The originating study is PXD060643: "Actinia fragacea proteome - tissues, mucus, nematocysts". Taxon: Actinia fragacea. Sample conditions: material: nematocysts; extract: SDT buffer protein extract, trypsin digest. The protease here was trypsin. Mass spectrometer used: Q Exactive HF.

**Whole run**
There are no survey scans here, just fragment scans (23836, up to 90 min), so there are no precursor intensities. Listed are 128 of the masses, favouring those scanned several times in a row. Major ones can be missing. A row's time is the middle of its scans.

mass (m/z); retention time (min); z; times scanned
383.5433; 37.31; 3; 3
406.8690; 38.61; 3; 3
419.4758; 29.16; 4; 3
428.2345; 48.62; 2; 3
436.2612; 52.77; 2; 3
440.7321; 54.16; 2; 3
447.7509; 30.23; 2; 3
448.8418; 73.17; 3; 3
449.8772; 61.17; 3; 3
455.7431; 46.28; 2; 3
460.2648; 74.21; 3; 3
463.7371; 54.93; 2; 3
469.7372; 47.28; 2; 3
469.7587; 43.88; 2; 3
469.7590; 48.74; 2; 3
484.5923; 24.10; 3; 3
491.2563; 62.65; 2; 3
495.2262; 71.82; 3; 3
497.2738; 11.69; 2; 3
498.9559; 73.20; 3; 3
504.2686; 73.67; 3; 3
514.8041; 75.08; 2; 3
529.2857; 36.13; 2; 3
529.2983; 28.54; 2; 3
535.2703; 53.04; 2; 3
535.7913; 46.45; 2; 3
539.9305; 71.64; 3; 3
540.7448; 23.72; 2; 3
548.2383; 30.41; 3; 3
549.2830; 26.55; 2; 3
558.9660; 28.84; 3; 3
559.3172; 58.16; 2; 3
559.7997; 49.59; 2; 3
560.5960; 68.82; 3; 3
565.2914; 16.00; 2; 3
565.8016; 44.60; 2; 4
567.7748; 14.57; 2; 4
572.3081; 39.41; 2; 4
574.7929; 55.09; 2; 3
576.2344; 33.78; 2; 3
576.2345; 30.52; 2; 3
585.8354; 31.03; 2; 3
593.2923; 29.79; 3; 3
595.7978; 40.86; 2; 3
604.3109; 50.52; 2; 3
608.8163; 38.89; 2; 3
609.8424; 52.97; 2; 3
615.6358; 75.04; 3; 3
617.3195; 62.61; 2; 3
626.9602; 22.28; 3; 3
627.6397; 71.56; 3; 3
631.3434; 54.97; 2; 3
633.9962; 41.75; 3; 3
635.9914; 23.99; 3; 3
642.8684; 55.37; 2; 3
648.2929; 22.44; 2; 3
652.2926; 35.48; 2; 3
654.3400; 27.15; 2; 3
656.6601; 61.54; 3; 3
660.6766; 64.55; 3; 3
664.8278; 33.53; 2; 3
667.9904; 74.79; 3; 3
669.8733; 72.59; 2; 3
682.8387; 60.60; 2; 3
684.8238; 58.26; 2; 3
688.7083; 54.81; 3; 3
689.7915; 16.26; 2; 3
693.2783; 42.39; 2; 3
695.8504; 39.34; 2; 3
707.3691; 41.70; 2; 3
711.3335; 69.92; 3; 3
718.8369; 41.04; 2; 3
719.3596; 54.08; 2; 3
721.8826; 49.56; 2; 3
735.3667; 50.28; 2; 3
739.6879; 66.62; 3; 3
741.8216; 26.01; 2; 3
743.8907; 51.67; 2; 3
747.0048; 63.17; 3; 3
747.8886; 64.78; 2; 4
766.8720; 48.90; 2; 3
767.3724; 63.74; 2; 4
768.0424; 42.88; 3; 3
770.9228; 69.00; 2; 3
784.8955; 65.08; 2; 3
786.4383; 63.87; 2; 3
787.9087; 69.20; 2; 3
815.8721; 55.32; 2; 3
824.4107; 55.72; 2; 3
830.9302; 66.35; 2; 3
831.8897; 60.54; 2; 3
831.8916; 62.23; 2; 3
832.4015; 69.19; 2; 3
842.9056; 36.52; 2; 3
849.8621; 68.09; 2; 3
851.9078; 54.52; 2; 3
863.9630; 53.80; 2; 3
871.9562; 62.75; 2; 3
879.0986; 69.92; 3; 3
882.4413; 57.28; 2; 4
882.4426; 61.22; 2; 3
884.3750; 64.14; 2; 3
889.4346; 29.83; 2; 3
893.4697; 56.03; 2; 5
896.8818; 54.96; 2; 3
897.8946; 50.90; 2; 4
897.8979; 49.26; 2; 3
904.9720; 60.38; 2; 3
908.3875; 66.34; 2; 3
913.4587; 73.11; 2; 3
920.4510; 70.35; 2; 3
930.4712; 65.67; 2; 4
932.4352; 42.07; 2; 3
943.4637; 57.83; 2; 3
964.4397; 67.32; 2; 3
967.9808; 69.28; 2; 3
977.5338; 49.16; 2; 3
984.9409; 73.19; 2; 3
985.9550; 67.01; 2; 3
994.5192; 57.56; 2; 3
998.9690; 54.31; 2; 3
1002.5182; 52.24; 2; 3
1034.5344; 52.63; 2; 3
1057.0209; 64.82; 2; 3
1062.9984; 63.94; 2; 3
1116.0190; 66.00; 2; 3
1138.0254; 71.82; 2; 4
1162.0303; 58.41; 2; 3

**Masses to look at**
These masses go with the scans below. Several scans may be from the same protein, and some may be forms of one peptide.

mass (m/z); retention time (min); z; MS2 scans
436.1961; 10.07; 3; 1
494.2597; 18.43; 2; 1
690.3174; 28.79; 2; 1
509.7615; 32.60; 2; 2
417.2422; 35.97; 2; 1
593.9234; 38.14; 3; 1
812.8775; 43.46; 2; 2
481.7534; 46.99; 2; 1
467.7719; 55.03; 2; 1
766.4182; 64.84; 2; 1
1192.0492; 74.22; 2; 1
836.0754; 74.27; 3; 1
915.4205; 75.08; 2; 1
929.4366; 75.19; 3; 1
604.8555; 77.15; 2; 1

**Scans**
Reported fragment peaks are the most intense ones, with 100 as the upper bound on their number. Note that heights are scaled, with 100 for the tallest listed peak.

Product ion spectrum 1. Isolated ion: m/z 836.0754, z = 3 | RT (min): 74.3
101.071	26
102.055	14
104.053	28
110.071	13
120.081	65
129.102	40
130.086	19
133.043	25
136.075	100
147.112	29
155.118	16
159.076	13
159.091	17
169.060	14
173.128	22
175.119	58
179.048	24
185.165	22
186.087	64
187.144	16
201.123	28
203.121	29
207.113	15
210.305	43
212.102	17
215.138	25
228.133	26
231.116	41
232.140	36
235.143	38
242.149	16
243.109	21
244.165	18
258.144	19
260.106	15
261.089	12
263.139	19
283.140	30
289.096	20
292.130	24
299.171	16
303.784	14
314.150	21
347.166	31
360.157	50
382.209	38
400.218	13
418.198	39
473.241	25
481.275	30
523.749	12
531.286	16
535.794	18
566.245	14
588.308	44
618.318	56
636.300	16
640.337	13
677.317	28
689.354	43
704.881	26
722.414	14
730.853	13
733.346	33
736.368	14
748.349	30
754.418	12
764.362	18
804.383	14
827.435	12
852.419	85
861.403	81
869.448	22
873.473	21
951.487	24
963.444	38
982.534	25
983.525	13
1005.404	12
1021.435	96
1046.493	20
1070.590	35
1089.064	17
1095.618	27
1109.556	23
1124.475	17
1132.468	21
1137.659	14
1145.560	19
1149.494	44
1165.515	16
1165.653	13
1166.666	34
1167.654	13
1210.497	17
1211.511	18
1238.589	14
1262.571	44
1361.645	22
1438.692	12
Peptide candidates:
#1 VMEIYQPNAVVLQC[Carbamidomethyl]GADSLAGDR	99%
Source protein: histone deacetylase (LOC116288839, A0A6P8HG31, Actinia tenebrosa)
Fragment ions: 175.119 (y1), 347.166 (y3), 418.198 (y4), 531.286 (y5), 618.318 (y6), 733.346 (y7), 804.383 (y8), 1021.435 (y10), 1149.494 (y11), 1262.571 (y12), 1361.645 (y13), 730.853 (y14++), 231.116 (b2), 360.157 (b3), 473.241 (b4), 636.300 (b5), 764.362 (b6), 1046.493 (b9), 1145.560 (b10), 1132.468 (y11-NH3), 566.245 (y11-H2O++), 203.121 (a2), 736.368 (a6), 242.149 (internal LAG), 283.140 (internal PNA), 289.096 (internal C[Carbamidomethyl]GA), 382.209 (internal PNAV), 481.275 (internal PNAVV), 101.071 (imm. Q), 102.055 (imm. E), 104.053 (imm. M), 133.043 (imm. C(cam)), 136.075 (imm. Y)

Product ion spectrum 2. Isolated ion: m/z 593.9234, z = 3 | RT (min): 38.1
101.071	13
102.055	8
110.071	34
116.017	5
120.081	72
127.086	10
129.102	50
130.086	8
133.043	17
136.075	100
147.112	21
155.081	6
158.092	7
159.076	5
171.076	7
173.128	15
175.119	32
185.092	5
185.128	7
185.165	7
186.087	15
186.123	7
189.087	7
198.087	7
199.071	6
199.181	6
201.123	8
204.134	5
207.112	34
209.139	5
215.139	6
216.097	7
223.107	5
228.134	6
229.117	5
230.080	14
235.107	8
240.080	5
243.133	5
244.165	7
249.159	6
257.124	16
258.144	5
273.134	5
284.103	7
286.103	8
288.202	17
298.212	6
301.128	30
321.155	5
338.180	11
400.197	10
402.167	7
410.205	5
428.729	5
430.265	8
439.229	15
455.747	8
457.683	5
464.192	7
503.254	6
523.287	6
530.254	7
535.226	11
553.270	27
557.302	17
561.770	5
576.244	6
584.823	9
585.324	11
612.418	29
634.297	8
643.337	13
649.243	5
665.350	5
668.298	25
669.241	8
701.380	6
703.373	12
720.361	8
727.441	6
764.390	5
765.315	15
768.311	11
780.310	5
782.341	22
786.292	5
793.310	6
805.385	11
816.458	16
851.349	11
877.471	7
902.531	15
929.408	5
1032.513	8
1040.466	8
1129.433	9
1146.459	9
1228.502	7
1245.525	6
Peptide candidates:
#1 AYYHVGC[Carbamidomethyl]FNDNTYR	99%
Source protein: Uncharacterized protein LOC116302554 (LOC116302554, A0A6P8IME2, Actinia tenebrosa)
Fragment ions: 175.119 (y1), 338.180 (y2), 439.229 (y3), 553.270 (y4), 668.298 (y5), 782.341 (y6), 929.408 (y7), 1146.459 (y9), 1245.525 (y10), 235.107 (b2), 535.226 (b4), 634.297 (b5), 851.349 (b7), 158.092 (y1-NH3), 321.155 (y2-NH3), 765.315 (y6-NH3), 1129.433 (y9-NH3), 1228.502 (y10-NH3), 207.112 (a2), 400.197 (internal YHV), 464.192 (internal YYH), 110.071 (imm. H), 120.081 (imm. F), 133.043 (imm. C(cam)), 136.075 (imm. Y)
Probable second peptide in the scan: ANAIITVAGAER/2 at m/z 593.33, with 186.087 (b2), 257.124 (b3), 503.254 (y5), 703.373 (y7), 816.458 (y8)

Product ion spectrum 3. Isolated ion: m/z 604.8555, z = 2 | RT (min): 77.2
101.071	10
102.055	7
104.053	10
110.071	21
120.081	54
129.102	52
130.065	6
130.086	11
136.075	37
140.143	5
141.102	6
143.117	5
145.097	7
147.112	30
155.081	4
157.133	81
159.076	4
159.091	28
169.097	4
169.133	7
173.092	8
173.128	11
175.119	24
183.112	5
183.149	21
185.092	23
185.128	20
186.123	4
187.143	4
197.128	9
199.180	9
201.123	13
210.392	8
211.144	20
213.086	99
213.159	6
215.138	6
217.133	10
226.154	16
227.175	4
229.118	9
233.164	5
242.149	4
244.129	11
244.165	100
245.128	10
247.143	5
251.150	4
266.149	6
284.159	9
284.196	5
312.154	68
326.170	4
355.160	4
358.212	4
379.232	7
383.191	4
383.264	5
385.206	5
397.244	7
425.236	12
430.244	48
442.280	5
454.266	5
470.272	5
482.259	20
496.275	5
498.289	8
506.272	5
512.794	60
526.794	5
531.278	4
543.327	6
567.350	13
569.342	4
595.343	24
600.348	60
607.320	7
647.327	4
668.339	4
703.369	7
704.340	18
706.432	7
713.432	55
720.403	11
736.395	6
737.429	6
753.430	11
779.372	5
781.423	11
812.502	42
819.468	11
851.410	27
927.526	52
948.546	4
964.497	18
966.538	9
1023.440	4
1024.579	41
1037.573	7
Peptide candidates:
#1 ALPDVLGIWPK	99%
Source protein: Uncharacterized protein LOC116302554 (LOC116302554, A0A6P8IME2, Actinia tenebrosa)
Fragment ions: 147.112 (y1), 244.165 (y2), 430.244 (y3), 543.327 (y4), 600.348 (y5), 713.432 (y6), 812.502 (y7), 927.526 (y8), 1024.579 (y9), 512.794 (y9++), 185.128 (b2), 496.275 (b5), 129.102 (y1-H2O), 130.086 (y1-NH3), 226.154 (y2-H2O), 157.133 (a2), 284.196 (internal LGI), 312.154 (internal PDV), 326.170 (internal LPD), 383.264 (internal VLGI), 385.206 (internal DVLG), 425.236 (internal LPDV), 470.272 (internal LGIW), 482.259 (internal PDVLG), 595.343 (internal PDVLGI), 159.091 (imm. W)

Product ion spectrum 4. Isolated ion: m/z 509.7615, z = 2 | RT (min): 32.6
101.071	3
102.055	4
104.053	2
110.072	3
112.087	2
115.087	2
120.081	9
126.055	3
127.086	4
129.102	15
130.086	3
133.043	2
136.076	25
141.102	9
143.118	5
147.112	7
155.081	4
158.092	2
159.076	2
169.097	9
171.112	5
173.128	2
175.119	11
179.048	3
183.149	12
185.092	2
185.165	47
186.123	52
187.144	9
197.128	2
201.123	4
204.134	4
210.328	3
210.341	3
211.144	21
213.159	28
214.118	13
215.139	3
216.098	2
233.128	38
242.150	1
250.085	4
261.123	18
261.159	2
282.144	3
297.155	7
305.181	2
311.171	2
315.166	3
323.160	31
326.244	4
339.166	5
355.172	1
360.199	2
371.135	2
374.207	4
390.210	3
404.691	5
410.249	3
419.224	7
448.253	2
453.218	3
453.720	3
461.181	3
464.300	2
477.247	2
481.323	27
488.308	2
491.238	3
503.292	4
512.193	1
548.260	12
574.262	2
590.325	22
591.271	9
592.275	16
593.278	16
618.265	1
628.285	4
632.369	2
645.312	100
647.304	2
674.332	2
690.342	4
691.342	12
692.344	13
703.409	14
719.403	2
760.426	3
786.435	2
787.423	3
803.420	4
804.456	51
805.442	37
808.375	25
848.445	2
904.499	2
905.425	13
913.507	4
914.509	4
Peptide candidates:
#1 IPYPGMANR	99%
Source protein: Tyrosine-protein kinase (LOC116293580, A0A6P8HKI4, Actinia tenebrosa)
Fragment ions: 175.119 (y1), 360.199 (y3), 491.238 (y4), 548.260 (y5), 645.312 (y6), 323.160 (y6++), 808.375 (y7), 404.691 (y7++), 905.425 (y8), 453.218 (y8++), 211.144 (b2), 374.207 (b3), 158.092 (y1-NH3), 628.285 (y6-NH3), 183.149 (a2), 104.053 (imm. M), 112.087 (imm. R-NH3), 136.076 (imm. Y), 453.720 (y8++ 13C)

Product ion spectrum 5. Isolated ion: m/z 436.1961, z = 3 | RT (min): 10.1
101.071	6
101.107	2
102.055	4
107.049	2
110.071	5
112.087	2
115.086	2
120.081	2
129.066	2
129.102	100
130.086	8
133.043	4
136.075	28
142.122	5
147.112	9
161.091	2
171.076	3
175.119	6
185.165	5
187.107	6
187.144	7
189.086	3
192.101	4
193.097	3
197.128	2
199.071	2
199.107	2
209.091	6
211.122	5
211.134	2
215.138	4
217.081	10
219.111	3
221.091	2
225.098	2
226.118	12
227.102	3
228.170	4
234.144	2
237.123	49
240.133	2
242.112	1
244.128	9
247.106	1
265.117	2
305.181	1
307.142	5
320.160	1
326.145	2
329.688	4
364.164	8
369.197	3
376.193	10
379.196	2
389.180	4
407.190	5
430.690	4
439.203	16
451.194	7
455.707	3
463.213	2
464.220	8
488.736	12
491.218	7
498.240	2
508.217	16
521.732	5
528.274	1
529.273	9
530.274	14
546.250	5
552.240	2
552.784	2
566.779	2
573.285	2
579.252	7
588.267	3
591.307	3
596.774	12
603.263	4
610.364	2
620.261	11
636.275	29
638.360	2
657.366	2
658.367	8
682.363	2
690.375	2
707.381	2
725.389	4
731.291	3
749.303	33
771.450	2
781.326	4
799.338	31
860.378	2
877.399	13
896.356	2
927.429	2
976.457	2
Peptide candidates:
#1 TYDKYGAGSGC[Carbamidomethyl]K	99%
Source protein: Uncharacterized protein LOC116302554 (LOC116302554, A0A6P8IME2, Actinia tenebrosa)
Fragment ions: 147.112 (y1), 307.142 (y2), 364.164 (y3), 451.194 (y4), 508.217 (y5), 579.252 (y6), 636.275 (y7), 799.338 (y8), 927.429 (y9), 464.220 (y9++), 521.732 (y10++), 603.263 (y11++), 265.117 (b2), 129.102 (y1-H2O), 130.086 (y1-NH3), 781.326 (y8-H2O), 455.707 (y9-NH3++), 247.106 (b2-H2O), 237.123 (a2), 407.190 (internal YDK), 101.107 (imm. K), 133.043 (imm. C(cam)), 136.075 (imm. Y)
Probable second peptide in the scan: ITDVKEEDSNR/3 at m/z 435.88, with 175.119 (y1), 215.138 (b2), 376.193 (y3), 491.218 (y4), 620.261 (y5), 749.303 (y6), 877.399 (y7)

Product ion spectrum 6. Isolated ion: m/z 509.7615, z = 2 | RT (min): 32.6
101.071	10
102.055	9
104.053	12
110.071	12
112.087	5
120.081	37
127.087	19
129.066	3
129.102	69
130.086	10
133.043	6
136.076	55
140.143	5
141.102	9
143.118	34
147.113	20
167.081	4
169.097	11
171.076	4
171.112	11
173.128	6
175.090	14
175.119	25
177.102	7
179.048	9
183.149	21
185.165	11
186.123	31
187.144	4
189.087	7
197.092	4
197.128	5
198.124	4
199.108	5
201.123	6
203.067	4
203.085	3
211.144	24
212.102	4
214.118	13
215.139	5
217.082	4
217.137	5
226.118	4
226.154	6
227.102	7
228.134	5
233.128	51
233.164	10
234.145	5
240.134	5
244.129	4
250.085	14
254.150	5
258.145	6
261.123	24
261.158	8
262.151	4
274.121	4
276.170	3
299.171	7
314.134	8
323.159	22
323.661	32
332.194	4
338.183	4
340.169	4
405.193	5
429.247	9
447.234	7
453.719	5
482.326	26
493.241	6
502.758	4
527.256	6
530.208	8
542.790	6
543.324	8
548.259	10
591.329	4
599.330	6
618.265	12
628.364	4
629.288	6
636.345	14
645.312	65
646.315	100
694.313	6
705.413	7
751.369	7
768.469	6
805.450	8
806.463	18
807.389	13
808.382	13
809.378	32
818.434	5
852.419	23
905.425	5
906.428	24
The same precursor as scan 4 and at about the same time. Shared peaks include that scan's b2, y1, y5, y6, y6++, y7 and y8.
Peptide candidates:
#1 IPYPGMANR	95%
Source protein: Tyrosine-protein kinase (LOC116293580, A0A6P8HKI4, Actinia tenebrosa)
Fragment ions: 175.119 (y1), 548.259 (y5), 645.312 (y6), 323.159 (y6++), 808.382 (y7), 905.425 (y8), 211.144 (b2), 183.149 (a2), 104.053 (imm. M), 112.087 (imm. R-NH3), 136.076 (imm. Y)

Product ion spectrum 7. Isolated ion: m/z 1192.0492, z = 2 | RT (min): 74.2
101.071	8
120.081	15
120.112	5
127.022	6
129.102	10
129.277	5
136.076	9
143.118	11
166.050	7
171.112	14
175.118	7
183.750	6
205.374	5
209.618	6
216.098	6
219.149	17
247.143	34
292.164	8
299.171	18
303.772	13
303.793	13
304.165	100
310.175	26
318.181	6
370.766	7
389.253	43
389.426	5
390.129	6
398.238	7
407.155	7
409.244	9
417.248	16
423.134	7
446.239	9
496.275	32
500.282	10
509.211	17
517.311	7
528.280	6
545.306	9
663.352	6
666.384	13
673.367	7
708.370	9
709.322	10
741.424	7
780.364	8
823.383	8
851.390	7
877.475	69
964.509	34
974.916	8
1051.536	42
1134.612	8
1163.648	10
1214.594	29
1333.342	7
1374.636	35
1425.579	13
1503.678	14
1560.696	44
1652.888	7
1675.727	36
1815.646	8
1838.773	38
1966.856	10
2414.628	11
Peptide candidates:
#1 VFGIQYDGEC[Carbamidomethyl]YSSPNGLSVYK	99%
Source protein: Uncharacterized protein LOC116302554 (LOC116302554, A0A6P8IME2, Actinia tenebrosa)
Fragment ions: 310.175 (y2), 409.244 (y3), 496.275 (y4), 666.384 (y6), 877.475 (y8), 964.509 (y9), 1051.536 (y10), 1214.594 (y11), 1374.636 (y12), 1503.678 (y13), 1560.696 (y14), 1675.727 (y15), 1838.773 (y16), 1966.856 (y17), 247.143 (b2), 304.165 (b3), 417.248 (b4), 545.306 (b5), 708.370 (b6), 129.102 (y1-H2O), 292.164 (y2-H2O), 974.916 (y17-H2O++), 528.280 (b5-NH3), 219.149 (a2), 389.253 (a4), 517.311 (a5), 143.118 (internal GI-CO), 171.112 (internal GI), 299.171 (internal GIQ), 318.181 (internal FGI), 407.155 (internal QYD), 446.239 (internal FGIQ), 101.071 (imm. Q), 120.081 (imm. F), 136.076 (imm. Y)

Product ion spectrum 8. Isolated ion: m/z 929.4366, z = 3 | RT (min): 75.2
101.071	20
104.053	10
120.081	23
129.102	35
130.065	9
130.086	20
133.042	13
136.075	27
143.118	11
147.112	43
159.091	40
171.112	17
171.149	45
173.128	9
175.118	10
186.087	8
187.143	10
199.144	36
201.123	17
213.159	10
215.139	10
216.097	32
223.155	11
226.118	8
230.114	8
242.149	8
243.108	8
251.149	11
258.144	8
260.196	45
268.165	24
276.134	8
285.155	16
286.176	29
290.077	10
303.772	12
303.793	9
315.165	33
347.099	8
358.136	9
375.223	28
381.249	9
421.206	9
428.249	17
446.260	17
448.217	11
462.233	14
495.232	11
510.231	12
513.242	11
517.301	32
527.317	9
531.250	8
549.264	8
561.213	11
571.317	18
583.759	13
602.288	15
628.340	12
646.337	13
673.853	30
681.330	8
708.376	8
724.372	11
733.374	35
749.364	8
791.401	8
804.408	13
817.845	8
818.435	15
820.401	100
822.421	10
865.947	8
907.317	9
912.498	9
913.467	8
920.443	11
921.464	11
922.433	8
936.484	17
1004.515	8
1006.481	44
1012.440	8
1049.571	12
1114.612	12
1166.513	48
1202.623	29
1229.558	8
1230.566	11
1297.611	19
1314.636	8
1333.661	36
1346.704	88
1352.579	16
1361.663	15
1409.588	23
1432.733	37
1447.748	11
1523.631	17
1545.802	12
Peptide candidates:
#1 VVSLGYQAFGLQNGGEC[Carbamidomethyl]WSSEAADIK	90%
Source protein: Uncharacterized protein LOC116302554 (LOC116302554, A0A6P8IME2, Actinia tenebrosa)
Fragment ions: 147.112 (y1), 260.196 (y2), 375.223 (y3), 446.260 (y4), 517.301 (y5), 646.337 (y6), 733.374 (y7), 820.401 (y8), 1006.481 (y9), 1166.513 (y10), 583.759 (y10++), 1352.579 (y12), 1409.588 (y13), 1523.631 (y14), 199.144 (b2), 286.176 (b3), 818.435 (b8), 129.102 (y1-H2O), 130.086 (y1-NH3), 428.249 (y4-H2O), 495.232 (y9-NH3++), 817.845 (y15-NH3++), 268.165 (b3-H2O), 381.249 (b4-H2O), 1004.515 (b10-H2O), 171.149 (a2), 143.118 (internal LG-CO), 171.112 (internal LG), 173.128 (internal SL-CO), 201.123 (internal SL), 242.149 (internal LQ), 243.108 (internal QN), 258.144 (internal SLG), 276.134 (internal AFG), 290.077 (internal EC[Carbamidomethyl]), 347.099 (internal GEC[Carbamidomethyl]), 358.136 (internal NGGE), 421.206 (internal SLGY), 462.233 (internal LGYQ), 510.231 (internal YQAF), 101.071 (imm. Q), 120.081 (imm. F), 133.042 (imm. C(cam)), 136.075 (imm. Y), 159.091 (imm. W)

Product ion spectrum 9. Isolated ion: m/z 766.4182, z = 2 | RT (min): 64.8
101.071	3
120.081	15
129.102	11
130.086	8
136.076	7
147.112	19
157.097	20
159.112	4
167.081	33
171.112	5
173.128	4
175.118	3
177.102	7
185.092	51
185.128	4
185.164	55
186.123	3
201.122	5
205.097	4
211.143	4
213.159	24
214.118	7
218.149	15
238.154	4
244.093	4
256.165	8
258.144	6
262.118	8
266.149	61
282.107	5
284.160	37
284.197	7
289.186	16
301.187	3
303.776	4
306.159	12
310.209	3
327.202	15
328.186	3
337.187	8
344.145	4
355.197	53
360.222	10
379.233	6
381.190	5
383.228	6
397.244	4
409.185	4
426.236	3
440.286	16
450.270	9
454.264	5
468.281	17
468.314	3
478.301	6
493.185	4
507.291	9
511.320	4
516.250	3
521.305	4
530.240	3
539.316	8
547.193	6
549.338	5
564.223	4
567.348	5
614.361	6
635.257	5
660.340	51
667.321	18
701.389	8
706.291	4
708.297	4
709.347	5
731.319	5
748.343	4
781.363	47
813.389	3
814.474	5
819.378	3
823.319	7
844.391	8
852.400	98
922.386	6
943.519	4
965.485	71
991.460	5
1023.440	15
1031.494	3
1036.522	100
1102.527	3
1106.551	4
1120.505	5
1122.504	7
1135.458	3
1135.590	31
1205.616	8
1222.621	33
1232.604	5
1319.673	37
Peptide candidates:
#1 VLPSVALANC[Carbamidomethyl]FAAAK	99%
Source protein: Uncharacterized protein LOC116302554 (LOC116302554, A0A6P8IME2, Actinia tenebrosa)
Fragment ions: 147.112 (y1), 218.149 (y2), 289.186 (y3), 360.222 (y4), 507.291 (y5), 667.321 (y6), 781.363 (y7), 852.400 (y8), 965.485 (y9), 1036.522 (y10), 1135.590 (y11), 1222.621 (y12), 1319.673 (y13), 660.340 (y13++), 213.159 (b2), 310.209 (b3), 397.244 (b4), 567.348 (b6), 129.102 (y1-H2O), 130.086 (y1-NH3), 201.122 (y2-NH3), 379.233 (b4-H2O), 478.301 (b5-H2O), 549.338 (b6-H2O), 185.164 (a2), 157.097 (internal PS-CO), 167.081 (internal PS-H2O), 171.112 (internal VA), 185.092 (internal PS), 185.128 (internal AL), 211.143 (internal LP), 214.118 (internal AAA), 256.165 (internal ALA), 258.144 (internal SVA), 266.149 (internal PSV-H2O), 284.160 (internal PSV), 284.197 (internal VAL), 355.197 (internal PSVA), 468.281 (internal PSVAL), 493.185 (internal ANC[Carbamidomethyl]F), 539.316 (internal PSVALA), 120.081 (imm. F)
Probable second peptide in the scan: VLDDFEISPIQTR/2 at m/z 766.90, with 175.118 (y1), 328.186 (b3), 614.361 (y5), 701.389 (y6), 814.474 (y7), 943.519 (y8), 1205.616 (y10)

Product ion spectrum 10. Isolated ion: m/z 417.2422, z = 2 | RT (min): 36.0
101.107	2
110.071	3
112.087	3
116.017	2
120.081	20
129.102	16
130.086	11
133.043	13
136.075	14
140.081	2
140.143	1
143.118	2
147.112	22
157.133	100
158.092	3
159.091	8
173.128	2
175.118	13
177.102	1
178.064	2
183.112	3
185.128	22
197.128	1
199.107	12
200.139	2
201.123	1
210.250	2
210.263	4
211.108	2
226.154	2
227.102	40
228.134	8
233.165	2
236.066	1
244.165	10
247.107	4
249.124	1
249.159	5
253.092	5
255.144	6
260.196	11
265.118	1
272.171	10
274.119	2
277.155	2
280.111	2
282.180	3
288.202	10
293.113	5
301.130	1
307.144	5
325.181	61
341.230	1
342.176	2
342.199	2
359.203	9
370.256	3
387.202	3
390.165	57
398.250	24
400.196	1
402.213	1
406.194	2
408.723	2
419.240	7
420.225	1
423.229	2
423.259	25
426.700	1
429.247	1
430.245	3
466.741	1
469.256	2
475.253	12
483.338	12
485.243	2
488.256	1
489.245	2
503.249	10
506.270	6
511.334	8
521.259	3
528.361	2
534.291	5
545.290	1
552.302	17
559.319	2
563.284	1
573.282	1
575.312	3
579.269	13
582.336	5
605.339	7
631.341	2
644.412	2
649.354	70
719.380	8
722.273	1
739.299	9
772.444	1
Peptide candidates:
#1 ALPEYLK	98%
Source protein: Uncharacterized protein LOC116302554 (LOC116302554, A0A6P8IME2, Actinia tenebrosa)
Fragment ions: 147.112 (y1), 260.196 (y2), 423.259 (y3), 552.302 (y4), 649.354 (y5), 325.181 (y5++), 185.128 (b2), 282.180 (b3), 129.102 (y1-H2O), 130.086 (y1-NH3), 534.291 (y4-H2O), 631.341 (y5-H2O), 157.133 (a2), 408.723 (parent-NH3++), 199.107 (internal PE-CO), 227.102 (internal PE), 249.159 (internal YL-CO), 265.118 (internal EY-CO), 277.155 (internal YL), 293.113 (internal EY), 390.165 (internal PEY), 406.194 (internal EYL), 503.249 (internal LPEY), 101.107 (imm. K), 136.075 (imm. Y)

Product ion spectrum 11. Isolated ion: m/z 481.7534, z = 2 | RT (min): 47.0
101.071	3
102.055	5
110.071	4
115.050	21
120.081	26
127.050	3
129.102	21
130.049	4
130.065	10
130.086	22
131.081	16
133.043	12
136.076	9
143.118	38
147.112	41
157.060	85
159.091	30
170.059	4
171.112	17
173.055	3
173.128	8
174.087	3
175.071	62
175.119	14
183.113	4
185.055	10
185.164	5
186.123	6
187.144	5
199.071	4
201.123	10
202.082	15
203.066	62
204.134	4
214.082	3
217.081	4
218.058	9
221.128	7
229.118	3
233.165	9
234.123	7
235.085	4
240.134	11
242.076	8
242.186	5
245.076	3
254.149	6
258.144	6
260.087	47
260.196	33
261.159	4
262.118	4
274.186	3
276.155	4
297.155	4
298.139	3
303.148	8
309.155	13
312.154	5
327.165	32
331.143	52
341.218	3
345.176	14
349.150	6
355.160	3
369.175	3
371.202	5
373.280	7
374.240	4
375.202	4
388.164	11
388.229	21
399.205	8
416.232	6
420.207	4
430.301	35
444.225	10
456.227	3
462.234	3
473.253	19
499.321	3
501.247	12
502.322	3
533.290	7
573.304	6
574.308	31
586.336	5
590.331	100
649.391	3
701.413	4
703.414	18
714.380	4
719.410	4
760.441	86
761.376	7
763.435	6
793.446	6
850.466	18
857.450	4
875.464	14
Peptide candidates:
#1 SDGLC[Carbamidomethyl]GLLK	99%
Source protein: Tyrosine-protein kinase (LOC116293580, A0A6P8HKI4, Actinia tenebrosa)
Fragment ions: 147.112 (y1), 260.196 (y2), 373.280 (y3), 430.301 (y4), 590.331 (y5), 703.414 (y6), 760.441 (y7), 875.464 (y8), 203.066 (b2), 260.087 (b3), 129.102 (y1-H2O), 130.086 (y1-NH3), 242.186 (y2-H2O), 573.304 (y5-NH3), 857.450 (y8-H2O), 185.055 (b2-H2O), 242.076 (b3-H2O), 355.160 (b4-H2O), 175.071 (a2), 331.143 (internal GLC[Carbamidomethyl]), 388.164 (internal GLC[Carbamidomethyl]G), 444.225 (internal LC[Carbamidomethyl]GL), 133.043 (imm. C(cam))
Probable second peptide in the scan: ISNFLLEK/2 at m/z 482.28, with 201.123 (b2), 276.155 (y2), 462.234 (b4), 502.322 (y4), 649.391 (y5), 763.435 (y6), 850.466 (y7)

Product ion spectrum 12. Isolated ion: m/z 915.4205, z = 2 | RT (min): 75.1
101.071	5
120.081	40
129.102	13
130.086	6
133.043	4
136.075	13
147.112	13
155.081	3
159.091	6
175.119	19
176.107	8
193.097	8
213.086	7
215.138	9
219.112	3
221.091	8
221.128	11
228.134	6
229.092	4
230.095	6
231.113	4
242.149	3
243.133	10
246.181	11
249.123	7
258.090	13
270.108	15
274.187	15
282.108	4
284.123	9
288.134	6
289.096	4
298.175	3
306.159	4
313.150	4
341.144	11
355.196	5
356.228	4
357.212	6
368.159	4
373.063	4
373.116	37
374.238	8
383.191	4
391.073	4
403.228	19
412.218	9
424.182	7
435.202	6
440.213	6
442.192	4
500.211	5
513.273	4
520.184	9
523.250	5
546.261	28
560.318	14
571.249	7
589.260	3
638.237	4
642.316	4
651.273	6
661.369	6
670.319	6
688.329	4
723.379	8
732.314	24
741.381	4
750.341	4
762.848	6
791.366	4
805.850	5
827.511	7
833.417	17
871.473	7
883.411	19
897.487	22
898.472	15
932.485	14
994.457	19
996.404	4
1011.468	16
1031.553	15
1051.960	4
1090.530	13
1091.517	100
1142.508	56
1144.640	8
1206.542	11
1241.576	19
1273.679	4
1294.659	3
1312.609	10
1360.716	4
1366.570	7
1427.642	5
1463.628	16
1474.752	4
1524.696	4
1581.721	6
Peptide candidates:
#1 FTGPDAVMQC[Carbamidomethyl]YWQVK	99%
Source protein: Uncharacterized protein LOC116302554 (LOC116302554, A0A6P8IME2, Actinia tenebrosa)
Fragment ions: 147.112 (y1), 246.181 (y2), 374.238 (y3), 560.318 (y4), 723.379 (y5), 883.411 (y6), 1011.468 (y7), 1142.508 (y8), 1241.576 (y9), 1312.609 (y10), 1427.642 (y11), 1524.696 (y12), 762.848 (y12++), 1581.721 (y13), 791.366 (y13++), 249.123 (b2), 589.260 (b6), 688.329 (b7), 129.102 (y1-H2O), 130.086 (y1-NH3), 356.228 (y3-H2O), 357.212 (y3-NH3), 231.113 (b2-H2O), 288.134 (b3-H2O), 500.211 (b5-H2O), 571.249 (b6-H2O), 670.319 (b7-H2O), 221.128 (a2), 270.108 (internal GPD), 284.123 (internal PDA), 341.144 (internal GPDA), 383.191 (internal PDAV), 638.237 (internal QC[Carbamidomethyl]YW), 101.071 (imm. Q), 120.081 (imm. F), 133.043 (imm. C(cam)), 136.075 (imm. Y), 159.091 (imm. W)
Probable second peptide in the scan: GYFPC[Carbamidomethyl]DPPFVTDEMR/2 at m/z 915.89, with 175.119 (y1), 221.091 (b2), 306.159 (y2), 368.159 (b3), 435.202 (y3), 651.273 (y5), 750.341 (y6), 994.457 (y8), 1091.517 (y9), 1206.542 (y10), 1366.570 (y11), 1463.628 (y12)

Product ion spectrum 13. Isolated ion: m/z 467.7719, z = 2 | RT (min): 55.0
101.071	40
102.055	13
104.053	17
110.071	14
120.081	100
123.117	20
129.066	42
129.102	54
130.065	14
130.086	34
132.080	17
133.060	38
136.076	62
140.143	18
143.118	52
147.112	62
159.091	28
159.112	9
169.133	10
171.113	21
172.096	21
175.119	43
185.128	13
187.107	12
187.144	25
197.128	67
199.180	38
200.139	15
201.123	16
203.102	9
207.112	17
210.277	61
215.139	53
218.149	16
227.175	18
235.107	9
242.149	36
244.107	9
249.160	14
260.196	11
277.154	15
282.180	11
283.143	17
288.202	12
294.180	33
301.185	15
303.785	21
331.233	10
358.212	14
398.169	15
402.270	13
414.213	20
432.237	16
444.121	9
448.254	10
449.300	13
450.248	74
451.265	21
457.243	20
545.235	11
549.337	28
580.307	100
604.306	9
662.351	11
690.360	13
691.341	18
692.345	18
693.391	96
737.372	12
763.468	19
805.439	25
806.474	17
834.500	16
Peptide candidates:
#1 GALLEYLR	99%
Source protein: Tyrosine-protein kinase (LOC116293580, A0A6P8HKI4, Actinia tenebrosa)
Fragment ions: 175.119 (y1), 288.202 (y2), 451.265 (y3), 580.307 (y4), 693.391 (y5), 806.474 (y6), 129.066 (b2), 242.149 (b3), 101.071 (a2), 102.055 (imm. E), 136.076 (imm. Y)

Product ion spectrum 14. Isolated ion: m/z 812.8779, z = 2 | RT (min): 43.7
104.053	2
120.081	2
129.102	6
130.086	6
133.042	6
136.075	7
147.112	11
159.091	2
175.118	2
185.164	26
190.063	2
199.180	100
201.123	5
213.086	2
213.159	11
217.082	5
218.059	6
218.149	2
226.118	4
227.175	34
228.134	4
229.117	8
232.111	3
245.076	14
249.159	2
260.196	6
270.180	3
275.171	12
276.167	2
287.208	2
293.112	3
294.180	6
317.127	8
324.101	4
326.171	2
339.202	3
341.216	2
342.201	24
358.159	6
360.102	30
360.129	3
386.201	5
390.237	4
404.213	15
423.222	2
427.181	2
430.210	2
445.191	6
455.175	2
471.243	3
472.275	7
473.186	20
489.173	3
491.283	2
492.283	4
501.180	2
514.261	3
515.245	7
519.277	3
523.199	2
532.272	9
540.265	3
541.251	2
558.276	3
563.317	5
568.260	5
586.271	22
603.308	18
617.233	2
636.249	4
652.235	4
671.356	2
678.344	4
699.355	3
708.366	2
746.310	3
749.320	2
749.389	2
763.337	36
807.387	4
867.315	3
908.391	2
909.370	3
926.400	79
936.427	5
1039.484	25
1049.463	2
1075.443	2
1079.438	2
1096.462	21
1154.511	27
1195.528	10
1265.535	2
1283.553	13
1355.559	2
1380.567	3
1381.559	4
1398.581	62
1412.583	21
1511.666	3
Peptide candidates:
#1 LIDEDIYC[Carbamidomethyl]AQEGAK	99%
Source protein: Tyrosine-protein kinase (LOC116293580, A0A6P8HKI4, Actinia tenebrosa)
Fragment ions: 147.112 (y1), 218.149 (y2), 275.171 (y3), 404.213 (y4), 532.272 (y5), 603.308 (y6), 763.337 (y7), 926.400 (y8), 1039.484 (y9), 1154.511 (y10), 1283.553 (y11), 1398.581 (y12), 1511.666 (y13), 227.175 (b2), 342.201 (b3), 471.243 (b4), 586.271 (b5), 699.355 (b6), 129.102 (y1-H2O), 130.086 (y1-NH3), 201.123 (y2-NH3), 386.201 (y4-H2O), 514.261 (y5-H2O), 515.245 (y5-NH3), 746.310 (y7-NH3), 908.391 (y8-H2O), 909.370 (y8-NH3), 1265.535 (y11-H2O), 1380.567 (y12-H2O), 1381.559 (y12-NH3), 568.260 (b5-H2O), 199.180 (a2), 558.276 (a5), 671.356 (a6), 217.082 (internal DE-CO), 229.117 (internal ID), 245.076 (internal DE), 324.101 (internal YC[Carbamidomethyl]), 358.159 (internal IDE), 360.102 (internal DED), 473.186 (internal IDED), 489.173 (internal C[Carbamidomethyl]AQE), 523.199 (internal YC[Carbamidomethyl]AQ), 133.042 (imm. C(cam)), 136.075 (imm. Y)
Probable second peptide in the scan: IVGC[Carbamidomethyl]VC[Carbamidomethyl]EEDATMIK/2 at m/z 812.88, with 213.159 (b2), 260.196 (y2), 270.180 (b3), 430.210 (b4), 492.283 (y4), 563.317 (y5), 678.344 (y6), 807.387 (y7), 936.427 (y8), 1096.462 (y9), 1195.528 (y10), 1355.559 (y11), 1412.583 (y12)

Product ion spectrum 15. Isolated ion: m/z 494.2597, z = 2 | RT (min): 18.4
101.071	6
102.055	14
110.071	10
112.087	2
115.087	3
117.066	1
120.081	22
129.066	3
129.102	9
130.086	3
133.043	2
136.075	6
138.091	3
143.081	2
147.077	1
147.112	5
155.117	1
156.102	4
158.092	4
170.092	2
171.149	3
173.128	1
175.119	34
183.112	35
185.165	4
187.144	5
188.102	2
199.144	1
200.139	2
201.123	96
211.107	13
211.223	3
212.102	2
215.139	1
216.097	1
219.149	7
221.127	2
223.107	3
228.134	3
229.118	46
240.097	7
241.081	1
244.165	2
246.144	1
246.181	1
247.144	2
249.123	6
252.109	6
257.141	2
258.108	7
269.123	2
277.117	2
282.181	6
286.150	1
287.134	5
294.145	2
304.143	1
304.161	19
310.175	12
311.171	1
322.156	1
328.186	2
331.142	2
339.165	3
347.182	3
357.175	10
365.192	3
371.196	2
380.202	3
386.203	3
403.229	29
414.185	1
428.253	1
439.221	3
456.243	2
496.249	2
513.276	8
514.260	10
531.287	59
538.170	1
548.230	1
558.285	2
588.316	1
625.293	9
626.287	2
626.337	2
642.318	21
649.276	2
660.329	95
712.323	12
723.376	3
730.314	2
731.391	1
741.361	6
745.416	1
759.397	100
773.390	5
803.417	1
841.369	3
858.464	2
Peptide candidates:
#1 EVVEQVER	99%
Source protein: Tyrosine-protein kinase (LOC116293580, A0A6P8HKI4, Actinia tenebrosa)
Fragment ions: 175.119 (y1), 304.161 (y2), 403.229 (y3), 531.287 (y4), 660.329 (y5), 759.397 (y6), 380.202 (y6++), 858.464 (y7), 229.118 (b2), 328.186 (b3), 158.092 (y1-NH3), 286.150 (y2-H2O), 287.134 (y2-NH3), 386.203 (y3-NH3), 513.276 (y4-H2O), 514.260 (y4-NH3), 257.141 (y4-H2O++), 642.318 (y5-H2O), 322.156 (y5-NH3++), 371.196 (y6-H2O++), 211.107 (b2-H2O), 310.175 (b3-H2O), 439.221 (b4-H2O), 102.055 (a1), 201.123 (a2), 171.149 (internal VV-CO), 199.144 (internal VV), 200.139 (internal QV-CO), 228.134 (internal QV), 240.097 (internal EQ-H2O), 258.108 (internal EQ), 339.165 (internal VEQ-H2O), 357.175 (internal VEQ), 456.243 (internal VVEQ), 101.071 (imm. Q), 112.087 (imm. R-NH3)

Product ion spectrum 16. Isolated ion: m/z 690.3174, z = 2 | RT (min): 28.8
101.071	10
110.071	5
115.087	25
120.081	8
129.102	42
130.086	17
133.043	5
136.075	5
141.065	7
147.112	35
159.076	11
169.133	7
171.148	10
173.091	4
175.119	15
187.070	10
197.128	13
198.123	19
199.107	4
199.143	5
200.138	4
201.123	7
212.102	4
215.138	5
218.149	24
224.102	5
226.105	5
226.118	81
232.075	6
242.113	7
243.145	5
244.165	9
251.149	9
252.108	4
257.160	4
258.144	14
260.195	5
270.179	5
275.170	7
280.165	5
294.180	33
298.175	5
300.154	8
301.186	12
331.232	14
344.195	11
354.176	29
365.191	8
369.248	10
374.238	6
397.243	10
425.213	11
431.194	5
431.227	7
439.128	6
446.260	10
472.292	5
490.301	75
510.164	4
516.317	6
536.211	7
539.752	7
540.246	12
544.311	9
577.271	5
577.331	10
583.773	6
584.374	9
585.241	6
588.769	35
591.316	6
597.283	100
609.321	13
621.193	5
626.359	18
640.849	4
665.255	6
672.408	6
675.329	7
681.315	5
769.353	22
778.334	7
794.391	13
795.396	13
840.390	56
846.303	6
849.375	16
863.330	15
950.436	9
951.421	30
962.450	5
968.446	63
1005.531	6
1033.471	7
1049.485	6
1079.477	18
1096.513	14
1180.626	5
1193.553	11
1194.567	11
Peptide candidates:
#1 ADPQQAC[Carbamidomethyl]YDLAK	99%
Source protein: Uncharacterized protein LOC116302554 (LOC116302554, A0A6P8IME2, Actinia tenebrosa)
Fragment ions: 147.112 (y1), 218.149 (y2), 331.232 (y3), 446.260 (y4), 609.321 (y5), 769.353 (y6), 840.390 (y7), 968.446 (y8), 1096.513 (y9), 1193.553 (y10), 597.283 (y10++), 187.070 (b2), 129.102 (y1-H2O), 130.086 (y1-NH3), 200.138 (y2-H2O), 201.123 (y2-NH3), 591.316 (y5-H2O), 950.436 (y8-H2O), 951.421 (y8-NH3), 1079.477 (y9-NH3), 539.752 (y9-H2O++), 588.769 (y10-NH3++), 159.076 (a2), 681.315 (parent-H2O++), 300.154 (internal DLA), 354.176 (internal PQQ), 425.213 (internal PQQA), 439.128 (internal C[Carbamidomethyl]YD), 510.164 (internal AC[Carbamidomethyl]YD), 585.241 (internal PQQAC[Carbamidomethyl]), 101.071 (imm. Q), 133.043 (imm. C(cam)), 136.075 (imm. Y)

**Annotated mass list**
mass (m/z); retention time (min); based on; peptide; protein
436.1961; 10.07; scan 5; TYDKYGAGSGC[Carbamidomethyl]K; Uncharacterized protein LOC116302554 (A0A6P8IME2)
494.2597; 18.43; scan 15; EVVEQVER; Tyrosine-protein kinase (A0A6P8HKI4)
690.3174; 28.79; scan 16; ADPQQAC[Carbamidomethyl]YDLAK; Uncharacterized protein LOC116302554 (A0A6P8IME2)
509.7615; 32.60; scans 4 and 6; IPYPGMANR; Tyrosine-protein kinase (A0A6P8HKI4)
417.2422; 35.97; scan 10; ALPEYLK; Uncharacterized protein LOC116302554 (A0A6P8IME2)
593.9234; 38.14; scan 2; AYYHVGC[Carbamidomethyl]FNDNTYR; Uncharacterized protein LOC116302554 (A0A6P8IME2)
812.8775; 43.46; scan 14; LIDEDIYC[Carbamidomethyl]AQEGAK; Tyrosine-protein kinase (A0A6P8HKI4)
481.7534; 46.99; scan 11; SDGLC[Carbamidomethyl]GLLK; Tyrosine-protein kinase (A0A6P8HKI4)
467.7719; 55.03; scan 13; GALLEYLR; Tyrosine-protein kinase (A0A6P8HKI4)
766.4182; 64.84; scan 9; VLPSVALANC[Carbamidomethyl]FAAAK; Uncharacterized protein LOC116302554 (A0A6P8IME2)
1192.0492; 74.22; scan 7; VFGIQYDGEC[Carbamidomethyl]YSSPNGLSVYK; Uncharacterized protein LOC116302554 (A0A6P8IME2)
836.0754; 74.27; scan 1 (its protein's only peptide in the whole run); VMEIYQPNAVVLQC[Carbamidomethyl]GADSLAGDR; histone deacetylase (A0A6P8HG31) (rests on one peptide)
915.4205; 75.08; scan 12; FTGPDAVMQC[Carbamidomethyl]YWQVK; Uncharacterized protein LOC116302554 (A0A6P8IME2)
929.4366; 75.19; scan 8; VVSLGYQAFGLQNGGEC[Carbamidomethyl]WSSEAADIK; Uncharacterized protein LOC116302554 (A0A6P8IME2)
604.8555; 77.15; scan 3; ALPDVLGIWPK; Uncharacterized protein LOC116302554 (A0A6P8IME2)

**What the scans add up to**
- Scans 2, 3, 5, 7, 8, 9, 10, 12 and 16: 9 peptides of Uncharacterized protein LOC116302554 (LOC116302554, A0A6P8IME2, Actinia tenebrosa). These scans cover residues 39-45, 51-62, 112-125, 147-172, 312-326, 350-361, 483-508 and 514-534 of its 645 residues.
- Scans 4, 6, 11, 13, 14 and 15: 5 peptides of Tyrosine-protein kinase (LOC116293580, A0A6P8HKI4, Actinia tenebrosa). These scans cover residues 203-211, 318-325, 384-397 and 435-451 of its 507 residues.